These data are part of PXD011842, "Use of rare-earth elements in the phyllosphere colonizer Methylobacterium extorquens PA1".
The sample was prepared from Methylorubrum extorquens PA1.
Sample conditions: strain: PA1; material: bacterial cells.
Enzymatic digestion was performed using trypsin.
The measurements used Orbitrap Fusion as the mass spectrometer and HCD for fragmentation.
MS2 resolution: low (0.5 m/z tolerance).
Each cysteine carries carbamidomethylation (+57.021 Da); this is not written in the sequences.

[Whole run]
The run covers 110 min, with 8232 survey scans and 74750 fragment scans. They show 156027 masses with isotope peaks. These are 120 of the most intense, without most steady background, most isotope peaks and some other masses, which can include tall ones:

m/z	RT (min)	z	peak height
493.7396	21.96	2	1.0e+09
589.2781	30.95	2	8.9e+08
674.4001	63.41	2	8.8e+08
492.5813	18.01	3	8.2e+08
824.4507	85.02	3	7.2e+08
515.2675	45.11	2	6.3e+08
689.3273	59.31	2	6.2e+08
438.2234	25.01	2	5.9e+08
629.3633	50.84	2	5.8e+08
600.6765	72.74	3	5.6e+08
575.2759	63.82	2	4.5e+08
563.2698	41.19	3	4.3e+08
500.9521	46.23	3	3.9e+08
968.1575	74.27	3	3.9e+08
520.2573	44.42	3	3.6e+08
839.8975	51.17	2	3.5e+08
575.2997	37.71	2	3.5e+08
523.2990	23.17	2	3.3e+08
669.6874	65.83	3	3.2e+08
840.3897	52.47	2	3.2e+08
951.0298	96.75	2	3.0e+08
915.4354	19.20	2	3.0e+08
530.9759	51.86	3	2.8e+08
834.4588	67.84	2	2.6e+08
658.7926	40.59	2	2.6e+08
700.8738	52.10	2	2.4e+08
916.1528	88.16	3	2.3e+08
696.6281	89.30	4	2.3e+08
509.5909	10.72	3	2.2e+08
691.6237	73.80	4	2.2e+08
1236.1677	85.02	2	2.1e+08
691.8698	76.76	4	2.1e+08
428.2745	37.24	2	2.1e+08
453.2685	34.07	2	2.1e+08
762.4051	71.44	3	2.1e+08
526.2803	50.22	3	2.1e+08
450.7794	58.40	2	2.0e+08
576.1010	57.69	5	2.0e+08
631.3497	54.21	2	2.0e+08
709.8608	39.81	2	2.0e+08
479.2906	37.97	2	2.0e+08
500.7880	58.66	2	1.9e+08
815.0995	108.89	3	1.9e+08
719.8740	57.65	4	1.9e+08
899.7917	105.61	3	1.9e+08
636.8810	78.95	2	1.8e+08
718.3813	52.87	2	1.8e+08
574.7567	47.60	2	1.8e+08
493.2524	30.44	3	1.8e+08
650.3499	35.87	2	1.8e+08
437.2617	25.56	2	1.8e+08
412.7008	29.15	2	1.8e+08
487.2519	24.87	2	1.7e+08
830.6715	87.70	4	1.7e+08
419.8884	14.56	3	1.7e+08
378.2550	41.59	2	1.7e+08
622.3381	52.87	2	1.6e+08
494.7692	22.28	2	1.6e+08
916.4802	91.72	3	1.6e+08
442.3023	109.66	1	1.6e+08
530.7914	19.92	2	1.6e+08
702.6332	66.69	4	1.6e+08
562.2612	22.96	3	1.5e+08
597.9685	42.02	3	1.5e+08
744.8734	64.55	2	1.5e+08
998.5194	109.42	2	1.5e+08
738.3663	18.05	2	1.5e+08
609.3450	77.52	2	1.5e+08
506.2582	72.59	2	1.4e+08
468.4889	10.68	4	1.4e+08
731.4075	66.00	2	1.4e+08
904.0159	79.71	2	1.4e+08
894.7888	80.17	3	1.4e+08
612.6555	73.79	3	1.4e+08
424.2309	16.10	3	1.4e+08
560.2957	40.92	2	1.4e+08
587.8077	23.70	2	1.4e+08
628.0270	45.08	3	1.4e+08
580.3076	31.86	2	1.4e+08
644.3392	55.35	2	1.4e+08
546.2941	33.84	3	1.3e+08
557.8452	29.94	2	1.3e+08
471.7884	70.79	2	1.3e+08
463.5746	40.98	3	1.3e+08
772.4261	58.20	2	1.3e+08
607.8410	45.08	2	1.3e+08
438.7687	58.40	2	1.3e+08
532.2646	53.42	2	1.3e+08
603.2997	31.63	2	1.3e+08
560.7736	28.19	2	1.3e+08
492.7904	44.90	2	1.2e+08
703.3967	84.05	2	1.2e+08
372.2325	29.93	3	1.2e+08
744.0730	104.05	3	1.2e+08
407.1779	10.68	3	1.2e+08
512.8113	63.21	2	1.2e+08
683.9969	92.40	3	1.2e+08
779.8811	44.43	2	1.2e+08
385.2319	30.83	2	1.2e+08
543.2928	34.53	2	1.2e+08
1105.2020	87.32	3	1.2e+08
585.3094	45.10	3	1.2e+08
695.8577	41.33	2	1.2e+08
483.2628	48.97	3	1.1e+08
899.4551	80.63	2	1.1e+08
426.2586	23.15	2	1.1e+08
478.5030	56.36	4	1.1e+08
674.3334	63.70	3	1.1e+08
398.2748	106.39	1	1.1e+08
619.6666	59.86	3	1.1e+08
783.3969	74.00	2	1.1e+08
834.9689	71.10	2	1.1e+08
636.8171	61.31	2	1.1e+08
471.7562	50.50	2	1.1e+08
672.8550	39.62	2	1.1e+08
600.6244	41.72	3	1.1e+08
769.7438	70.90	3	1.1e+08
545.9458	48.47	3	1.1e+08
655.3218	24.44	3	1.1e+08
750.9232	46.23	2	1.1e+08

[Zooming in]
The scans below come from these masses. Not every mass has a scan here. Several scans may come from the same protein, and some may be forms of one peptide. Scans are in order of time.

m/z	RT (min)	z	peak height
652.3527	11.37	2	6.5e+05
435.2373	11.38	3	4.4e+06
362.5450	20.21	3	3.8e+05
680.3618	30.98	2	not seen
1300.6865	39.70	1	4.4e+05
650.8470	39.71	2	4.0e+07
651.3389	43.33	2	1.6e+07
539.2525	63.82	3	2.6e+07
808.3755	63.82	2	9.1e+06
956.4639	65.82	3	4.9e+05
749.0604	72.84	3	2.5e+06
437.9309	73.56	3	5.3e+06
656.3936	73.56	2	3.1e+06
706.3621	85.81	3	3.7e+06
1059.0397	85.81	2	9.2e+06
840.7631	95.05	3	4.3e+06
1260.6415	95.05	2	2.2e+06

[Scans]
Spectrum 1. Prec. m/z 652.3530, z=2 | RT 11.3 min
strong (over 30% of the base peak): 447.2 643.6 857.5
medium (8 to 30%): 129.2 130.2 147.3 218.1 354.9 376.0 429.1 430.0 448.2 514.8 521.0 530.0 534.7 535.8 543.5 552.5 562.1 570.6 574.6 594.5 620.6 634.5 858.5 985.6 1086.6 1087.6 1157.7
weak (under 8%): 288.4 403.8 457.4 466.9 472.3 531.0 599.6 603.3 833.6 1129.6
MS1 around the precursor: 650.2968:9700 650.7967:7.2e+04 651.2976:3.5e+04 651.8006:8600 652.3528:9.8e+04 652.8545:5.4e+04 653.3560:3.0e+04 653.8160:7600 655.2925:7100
ID: VTNRTGLDAGTAK
Match confidence: 0.99
Explained peaks: y1-H2O+ 129.2; y1+ 147.3; y2+ 218.1; y4+ 376.0; y5+ 447.2; y5+ iso1 448.2; y11++ 552.5; y6+ 562.1; precursor-H2O++ 643.6; y9+ 833.6; b8+ 857.5; b8+ iso1 858.5; b10+ 985.6; b11+ 1086.6; b11+ iso1 1087.6; a12+ 1129.6; b12+ 1157.7

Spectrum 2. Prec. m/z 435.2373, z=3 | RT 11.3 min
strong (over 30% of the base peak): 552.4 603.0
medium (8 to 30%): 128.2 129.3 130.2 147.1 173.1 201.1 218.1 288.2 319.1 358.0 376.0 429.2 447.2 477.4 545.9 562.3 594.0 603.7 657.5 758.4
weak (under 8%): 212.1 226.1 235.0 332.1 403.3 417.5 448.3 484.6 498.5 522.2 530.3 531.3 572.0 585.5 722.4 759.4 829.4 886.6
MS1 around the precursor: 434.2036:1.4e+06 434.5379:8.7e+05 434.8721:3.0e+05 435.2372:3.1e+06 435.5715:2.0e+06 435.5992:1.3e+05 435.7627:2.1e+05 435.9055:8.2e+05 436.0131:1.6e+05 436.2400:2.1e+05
Same neutral mass as scan 1, at another charge and at about the same time. Recurring here: scan 1's y1+, y2+, y5+, y6+ and y11++.
ID: VTNRTGLDAGTAK
Match confidence: 0.99
Explained peaks: y1+ 147.1; a2+ 173.1; b2+ 201.1; y2+ 218.1; y3+ 319.1; y5+ 447.2; y5+ iso1 448.3; y11++ 552.4; y6+ 562.3; y12-H2O++ 594.0; y12++ 603.0

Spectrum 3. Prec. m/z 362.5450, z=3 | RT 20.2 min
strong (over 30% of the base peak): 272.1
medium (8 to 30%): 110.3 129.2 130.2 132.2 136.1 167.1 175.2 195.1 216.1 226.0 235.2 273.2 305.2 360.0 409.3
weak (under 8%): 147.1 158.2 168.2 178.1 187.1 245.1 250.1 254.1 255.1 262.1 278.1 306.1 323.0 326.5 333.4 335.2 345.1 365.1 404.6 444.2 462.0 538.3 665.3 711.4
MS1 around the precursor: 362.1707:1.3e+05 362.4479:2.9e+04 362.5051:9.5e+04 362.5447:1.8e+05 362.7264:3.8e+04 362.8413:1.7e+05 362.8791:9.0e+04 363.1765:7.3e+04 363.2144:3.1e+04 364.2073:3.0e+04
ID: WSRIISAPR
Match confidence: 0.90
Explained peaks: y1-NH3+ 158.2; y1+ 175.2; y4++ or b3++ 216.1; y2-H2O+ 254.1

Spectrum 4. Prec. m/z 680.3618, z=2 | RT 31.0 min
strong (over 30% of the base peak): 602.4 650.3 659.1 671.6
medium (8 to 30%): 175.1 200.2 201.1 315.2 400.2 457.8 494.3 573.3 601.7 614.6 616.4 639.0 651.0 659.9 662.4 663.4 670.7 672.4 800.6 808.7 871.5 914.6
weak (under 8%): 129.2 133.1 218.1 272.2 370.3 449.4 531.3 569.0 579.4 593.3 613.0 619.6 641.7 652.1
ID: unassigned

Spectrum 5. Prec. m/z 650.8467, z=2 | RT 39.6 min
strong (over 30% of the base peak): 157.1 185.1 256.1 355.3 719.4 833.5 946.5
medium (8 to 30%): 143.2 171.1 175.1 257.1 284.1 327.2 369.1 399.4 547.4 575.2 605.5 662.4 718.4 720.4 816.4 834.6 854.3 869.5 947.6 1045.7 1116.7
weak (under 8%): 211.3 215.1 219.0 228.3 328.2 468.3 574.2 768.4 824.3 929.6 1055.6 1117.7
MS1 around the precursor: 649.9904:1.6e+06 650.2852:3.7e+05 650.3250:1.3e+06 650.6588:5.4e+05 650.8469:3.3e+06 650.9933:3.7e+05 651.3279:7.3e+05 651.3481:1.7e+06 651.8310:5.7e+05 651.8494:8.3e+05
ID: AIAVINGDEATAR
Match confidence: 0.99
Explained peaks: a2+ or y1-H2O+ 157.1; y1+ 175.1; b2+ 185.1; b3+ 256.1; b4+ 355.3; b5+ 468.3; y5+ 547.4; y6+ 662.4; y7+ 719.4; y7+ iso1 720.4; y8-NH3+ 816.4; y8+ 833.5; y8+ iso1 834.6; y9-NH3+ 929.6; y9+ 946.5; y9+ iso1 947.6; y10+ 1045.7; b11+ 1055.6; y11+ 1116.7; y11+ iso1 1117.7

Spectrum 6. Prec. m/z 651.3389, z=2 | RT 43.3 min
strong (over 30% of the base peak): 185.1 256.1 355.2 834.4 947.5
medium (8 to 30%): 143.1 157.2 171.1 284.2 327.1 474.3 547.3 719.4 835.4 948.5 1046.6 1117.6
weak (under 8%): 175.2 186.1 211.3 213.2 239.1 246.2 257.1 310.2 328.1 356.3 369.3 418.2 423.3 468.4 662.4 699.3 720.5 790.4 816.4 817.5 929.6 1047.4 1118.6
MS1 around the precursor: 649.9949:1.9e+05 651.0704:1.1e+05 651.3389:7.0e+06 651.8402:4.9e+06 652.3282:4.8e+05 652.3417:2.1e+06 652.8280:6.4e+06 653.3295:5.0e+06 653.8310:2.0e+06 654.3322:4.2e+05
Relative to scan 5, this peptide measures about 0.98 Da heavier. Recurring here: that scan's b2+, b3+, b4+, b5+, y1+, y5+, y6+ and y7+.
ID: AIAVIN[Deamidated]GDEATAR
Match confidence: 0.99
Explained peaks: a2+ or y1-H2O+ 157.2; y1+ 175.2; b2+ 185.1; y2+ 246.2; b3+ 256.1; b4+ 355.2; b4+ iso1 356.3; y4+ 418.2; b5+ 468.4; y9++ 474.3; y5+ 547.3; y6+ 662.4; y7+ 719.4; y7+ iso1 720.5; y8-H2O+ 816.4; y8-NH3+ 817.5; y8+ 834.4; y8+ iso1 835.4; y9-H2O+ 929.6; y9+ 947.5; y9+ iso1 948.5; y10+ 1046.6; y10+ iso1 1047.4; y11+ 1117.6; y11+ iso1 1118.6

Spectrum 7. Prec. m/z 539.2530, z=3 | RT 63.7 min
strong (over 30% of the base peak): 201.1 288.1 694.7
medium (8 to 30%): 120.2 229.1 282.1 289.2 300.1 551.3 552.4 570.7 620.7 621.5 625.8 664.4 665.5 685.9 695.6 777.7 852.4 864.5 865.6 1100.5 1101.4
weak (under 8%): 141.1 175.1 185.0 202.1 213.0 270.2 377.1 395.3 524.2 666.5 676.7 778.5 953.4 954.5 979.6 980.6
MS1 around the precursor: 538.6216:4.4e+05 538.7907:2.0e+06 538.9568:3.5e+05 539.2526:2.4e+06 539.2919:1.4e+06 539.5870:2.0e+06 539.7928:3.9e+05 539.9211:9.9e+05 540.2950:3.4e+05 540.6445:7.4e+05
ID: DLFTCDGFKEDIR
Match confidence: 0.99
Explained peaks: F immonium 120.2; y1+ 175.1; a2+ 201.1; b2+ 229.1; y2+ 288.1; y6-H2O++ 395.3; y9++ 570.7; y10++ 620.7; y11++ 694.7; y7+ 864.5; y7+ iso1 865.6; y8+ 979.6

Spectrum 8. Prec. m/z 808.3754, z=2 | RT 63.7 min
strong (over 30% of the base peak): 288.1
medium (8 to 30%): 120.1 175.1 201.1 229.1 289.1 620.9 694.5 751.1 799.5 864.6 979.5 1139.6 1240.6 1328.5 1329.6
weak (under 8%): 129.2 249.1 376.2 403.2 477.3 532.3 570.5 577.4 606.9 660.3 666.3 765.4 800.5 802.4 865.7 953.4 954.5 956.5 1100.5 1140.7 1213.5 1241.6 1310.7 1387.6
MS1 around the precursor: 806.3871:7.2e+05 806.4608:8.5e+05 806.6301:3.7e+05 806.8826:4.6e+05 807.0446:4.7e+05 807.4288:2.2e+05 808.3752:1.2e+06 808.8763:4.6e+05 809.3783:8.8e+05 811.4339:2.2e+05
Same neutral mass as scan 7, at another charge and at about the same time. The peaks in common include scan 7's b2+, y1+, y2+, y7+, y8+, y9++, y10++ and y11++.
ID: DLFTCDGFKEDIR
Match confidence: 0.99
Explained peaks: F immonium 120.1; y1+ 175.1; a2+ 201.1; b2+ 229.1; y2+ 288.1; b3+ 376.2; y3+ 403.2; b4+ 477.3; y4+ 532.3; y9++ 570.5; y10++ 620.9; y5+ 660.3; y11++ 694.5; y12++ 751.1; precursor-H2O++ 799.5; y7+ 864.6; y7+ iso1 865.7; b8+ 956.5; y8+ 979.5; y9+ 1139.6; y9+ iso1 1140.7; b10+ 1213.5; y10+ 1240.6; y10+ iso1 1241.6; b11-H2O+ 1310.7; b11+ 1328.5; b11+ iso1 1329.6; y11+ 1387.6

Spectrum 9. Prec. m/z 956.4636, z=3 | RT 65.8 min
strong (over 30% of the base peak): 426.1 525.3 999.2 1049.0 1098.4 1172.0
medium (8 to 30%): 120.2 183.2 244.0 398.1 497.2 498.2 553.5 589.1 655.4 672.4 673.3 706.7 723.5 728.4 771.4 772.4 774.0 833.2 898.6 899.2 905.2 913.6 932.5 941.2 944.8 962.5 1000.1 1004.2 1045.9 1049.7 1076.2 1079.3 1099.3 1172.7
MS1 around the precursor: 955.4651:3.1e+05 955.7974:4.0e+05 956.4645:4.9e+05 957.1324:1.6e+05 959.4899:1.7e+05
ID: no confident match

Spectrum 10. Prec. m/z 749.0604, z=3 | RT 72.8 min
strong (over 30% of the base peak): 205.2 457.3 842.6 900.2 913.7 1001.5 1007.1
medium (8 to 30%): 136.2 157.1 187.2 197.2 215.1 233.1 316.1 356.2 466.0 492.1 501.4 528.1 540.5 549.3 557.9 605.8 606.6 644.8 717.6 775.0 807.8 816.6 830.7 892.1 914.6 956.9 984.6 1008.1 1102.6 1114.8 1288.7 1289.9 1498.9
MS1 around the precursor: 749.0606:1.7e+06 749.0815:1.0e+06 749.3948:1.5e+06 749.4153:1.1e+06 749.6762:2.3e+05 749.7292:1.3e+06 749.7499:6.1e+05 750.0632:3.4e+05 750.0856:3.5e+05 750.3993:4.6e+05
ID: TMTIDGQPIWNGTSDLIVRK
Match confidence: 0.90
Explained peaks: a2+ 205.2; b2-H2O+ 215.1; b2+ 233.1; b3-H2O+ 316.1; y11++ 644.8; y7+ 830.7; y15++ 842.6; y16++ 900.2; b17-H2O++ 913.7; y17++ 956.9; y18++ 1007.1; y10+ 1102.6; y11+ 1288.7; y11+ iso1 1289.9; y13+ 1498.9

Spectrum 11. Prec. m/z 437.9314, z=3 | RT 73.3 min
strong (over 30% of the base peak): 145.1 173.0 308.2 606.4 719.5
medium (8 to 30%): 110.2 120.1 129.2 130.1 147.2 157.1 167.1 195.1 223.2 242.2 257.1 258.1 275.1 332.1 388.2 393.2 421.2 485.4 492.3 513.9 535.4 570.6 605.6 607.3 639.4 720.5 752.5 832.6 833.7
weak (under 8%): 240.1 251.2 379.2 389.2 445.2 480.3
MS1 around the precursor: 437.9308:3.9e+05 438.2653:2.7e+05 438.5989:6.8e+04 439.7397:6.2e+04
ID: TAIGHILAFLQK
Match confidence: 0.99
Explained peaks: H immonium 110.2; F immonium 120.1; y1-H2O+ 129.2; a2+ 145.1; y1+ 147.2; b2+ 173.0; y2+ 275.1; y3+ 388.2; b5+ 480.3; y8++ 485.4; y9++ 513.9; y4+ 535.4; y10++ 570.6; y5+ 606.4; y5+ iso1 607.3; y6+ 719.5; y6+ iso1 720.5; y7+ 832.6; y7+ iso1 833.7

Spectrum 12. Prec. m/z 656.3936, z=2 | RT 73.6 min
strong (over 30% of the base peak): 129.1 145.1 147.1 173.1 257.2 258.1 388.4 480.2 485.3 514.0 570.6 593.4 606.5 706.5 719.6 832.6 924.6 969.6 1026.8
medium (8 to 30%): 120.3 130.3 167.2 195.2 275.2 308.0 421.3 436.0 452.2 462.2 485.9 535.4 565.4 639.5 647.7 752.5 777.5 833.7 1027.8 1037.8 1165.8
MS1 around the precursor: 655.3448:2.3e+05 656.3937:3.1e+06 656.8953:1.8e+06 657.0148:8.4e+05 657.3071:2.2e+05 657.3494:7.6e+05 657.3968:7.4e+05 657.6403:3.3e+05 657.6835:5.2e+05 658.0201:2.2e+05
The same neutral mass as scan 11, at another charge and at about the same time. Recurring here: that scan's y3+, y4+, y5+, y6+, y7+, y8++, y9++ and y10++.
ID: TAIGHILAFLQK
Match confidence: 0.99
Explained peaks: F immonium 120.3; y1-H2O+ 129.1; a2+ 145.1; y1+ 147.1; b2+ 173.1; y2-H2O+ 257.2; a3+ 258.1; y2+ 275.2; y3+ 388.4; a5+ 452.2; b5-H2O+ 462.2; b5+ 480.2; y8++ 485.3; y9++ 514.0; y4+ 535.4; a6+ 565.4; y10++ 570.6; b6+ 593.4; y5+ 606.5; precursor-H2O++ 647.7; b7+ 706.5; y6+ 719.6; b8+ 777.5; y7+ 832.6; y7+ iso1 833.7; b9+ 924.6; y8+ 969.6; y9+ 1026.8; y9+ iso1 1027.8; b10+ 1037.8; b11+ 1165.8

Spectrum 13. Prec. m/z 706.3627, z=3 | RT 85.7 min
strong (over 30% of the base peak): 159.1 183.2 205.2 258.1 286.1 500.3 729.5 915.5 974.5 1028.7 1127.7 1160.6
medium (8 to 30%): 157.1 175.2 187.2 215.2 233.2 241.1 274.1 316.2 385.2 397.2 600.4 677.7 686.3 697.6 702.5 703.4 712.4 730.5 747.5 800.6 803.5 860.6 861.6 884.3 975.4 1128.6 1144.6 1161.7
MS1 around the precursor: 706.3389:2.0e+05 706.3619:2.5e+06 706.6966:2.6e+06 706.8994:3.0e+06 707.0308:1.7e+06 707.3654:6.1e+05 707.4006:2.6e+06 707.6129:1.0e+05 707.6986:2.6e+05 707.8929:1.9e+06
Relative to scan 10, the neutral mass is about 128.09 Da lighter. The peaks in common include that scan's b2+. Shifted by that mass: scan 10's y7+ to 702.5 (y6+ here), y10+ to 974.5 (y9+ here), y11+ to 1160.6 (y10+ here).
ID: TMTIDGQPIWNGTSDLIVR
Match confidence: 0.99
Explained peaks: y1-H2O+ 157.1; W immonium 159.1; y1+ 175.2; a2+ 205.2; b2+ 233.2; y2+ 274.1; b3-H2O+ 316.2; y4+ 500.3; y12++ 686.3; y6+ 702.5; b7+ 747.5; b15-H2O++ 800.6; y7+ 803.5; y8+ 860.6; y9+ 974.5; y9+ iso1 975.4; y10+ 1160.6; y10+ iso1 1161.7

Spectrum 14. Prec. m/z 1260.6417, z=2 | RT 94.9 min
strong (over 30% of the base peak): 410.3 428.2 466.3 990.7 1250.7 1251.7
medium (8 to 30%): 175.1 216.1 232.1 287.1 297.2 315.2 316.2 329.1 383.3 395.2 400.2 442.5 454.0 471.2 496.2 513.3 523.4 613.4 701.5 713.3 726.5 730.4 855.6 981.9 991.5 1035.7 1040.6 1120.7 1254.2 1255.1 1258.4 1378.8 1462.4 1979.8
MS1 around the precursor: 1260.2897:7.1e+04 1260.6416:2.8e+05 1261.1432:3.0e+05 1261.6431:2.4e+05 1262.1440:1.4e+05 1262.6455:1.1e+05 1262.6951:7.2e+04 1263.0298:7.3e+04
ID: LISAGVPMNQMQPLGQELFAYGR
Match confidence: 0.99
Explained peaks: y1+ 175.1; y2+ 232.1; b3-NH3+ 297.2; y3+ 395.2; b5+ 442.5; y4+ 466.3; a6+ 513.3; b6-H2O+ 523.4; y5+ 613.4; y6+ 726.5; y7+ or a9+ 855.6; y17++ 990.7; y9+ 1040.6; y11+ 1250.7; y12+ 1378.8

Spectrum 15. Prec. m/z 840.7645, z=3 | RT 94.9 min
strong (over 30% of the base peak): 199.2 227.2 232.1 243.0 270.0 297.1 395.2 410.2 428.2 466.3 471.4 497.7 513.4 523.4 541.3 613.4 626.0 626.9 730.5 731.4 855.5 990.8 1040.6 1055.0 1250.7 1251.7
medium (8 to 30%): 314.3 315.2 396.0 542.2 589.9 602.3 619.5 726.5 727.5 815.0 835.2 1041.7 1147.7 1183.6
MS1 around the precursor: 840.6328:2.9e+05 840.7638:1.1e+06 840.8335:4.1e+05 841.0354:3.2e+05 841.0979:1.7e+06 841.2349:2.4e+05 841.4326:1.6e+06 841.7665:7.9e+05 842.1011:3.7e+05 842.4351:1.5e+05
Same neutral mass as scan 14, at another charge and at about the same time. The peaks in common include that scan's y2+, y3+, y4+, y5+, y6+, y9+, y11+ and y17++.
ID: LISAGVPMNQMQPLGQELFAYGR
Match confidence: 0.99
Explained peaks: a2+ 199.2; b2+ 227.2; y2+ 232.1; b3+ 314.3; y3+ 395.2; y4+ 466.3; b6-H2O+ 523.4; b6+ 541.3; y5+ 613.4; y11++ 626.0; y6+ 726.5; precursor-H2O+++ 835.2; y7+ 855.5; y17++ 990.8; y9+ 1040.6; y9+ iso1 1041.7; y21++ 1147.7; y11+ 1250.7; y11+ iso1 1251.7

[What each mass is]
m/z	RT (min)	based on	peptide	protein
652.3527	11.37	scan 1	VTNRTGLDAGTAK	DUF2267 domain-containing protein (A0A1P8QNE7)
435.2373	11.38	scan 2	VTNRTGLDAGTAK	DUF2267 domain-containing protein (A0A1P8QNE7)
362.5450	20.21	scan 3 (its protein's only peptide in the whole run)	WSRIISAPR	histidine kinase (A0A2N9AXI7) (rests on one peptide)
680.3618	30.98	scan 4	not assigned	-
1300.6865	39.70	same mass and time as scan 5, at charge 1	AIAVINGDEATAR	Glutamine amidotransferase (Q8RPA2)
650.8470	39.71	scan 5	AIAVINGDEATAR	Glutamine amidotransferase (Q8RPA2)
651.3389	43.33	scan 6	AIAVIN[Deamidated]GDEATAR	Glutamine amidotransferase (Q8RPA2)
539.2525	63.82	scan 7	DLFTCDGFKEDIR	Glutamine amidotransferase (Q8RPA2)
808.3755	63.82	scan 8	DLFTCDGFKEDIR	Glutamine amidotransferase (Q8RPA2)
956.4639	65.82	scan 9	not assigned	-
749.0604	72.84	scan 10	TMTIDGQPIWNGTSDLIVRK	Glutamine amidotransferase (Q8RPA2)
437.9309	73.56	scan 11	TAIGHILAFLQK	DUF2267 domain-containing protein (A0A1P8QNE7)
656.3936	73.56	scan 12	TAIGHILAFLQK	DUF2267 domain-containing protein (A0A1P8QNE7)
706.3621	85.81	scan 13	TMTIDGQPIWNGTSDLIVR	Glutamine amidotransferase (Q8RPA2)
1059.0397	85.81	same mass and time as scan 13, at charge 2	TMTIDGQPIWNGTSDLIVR	Glutamine amidotransferase (Q8RPA2)
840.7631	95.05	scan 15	LISAGVPMNQMQPLGQELFAYGR	DUF2267 domain-containing protein (A0A1P8QNE7)
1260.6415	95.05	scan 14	LISAGVPMNQMQPLGQELFAYGR	DUF2267 domain-containing protein (A0A1P8QNE7)

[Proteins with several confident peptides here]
- Scans 1, 2, 11, 12, 14 and 15: 3 peptides of DUF2267 domain-containing protein (KEC54_25415, A0A1P8QNE7, Methylorubrum extorquens). These scans cover residues 8-32 and 84-106 of its 128 residues.
- Scans 5, 6, 7, 8, 10 and 13: 4 peptides of Glutamine amidotransferase (BK022_18205, Q8RPA2, Methylorubrum extorquens). These scans cover residues 10-55 of its 115 residues.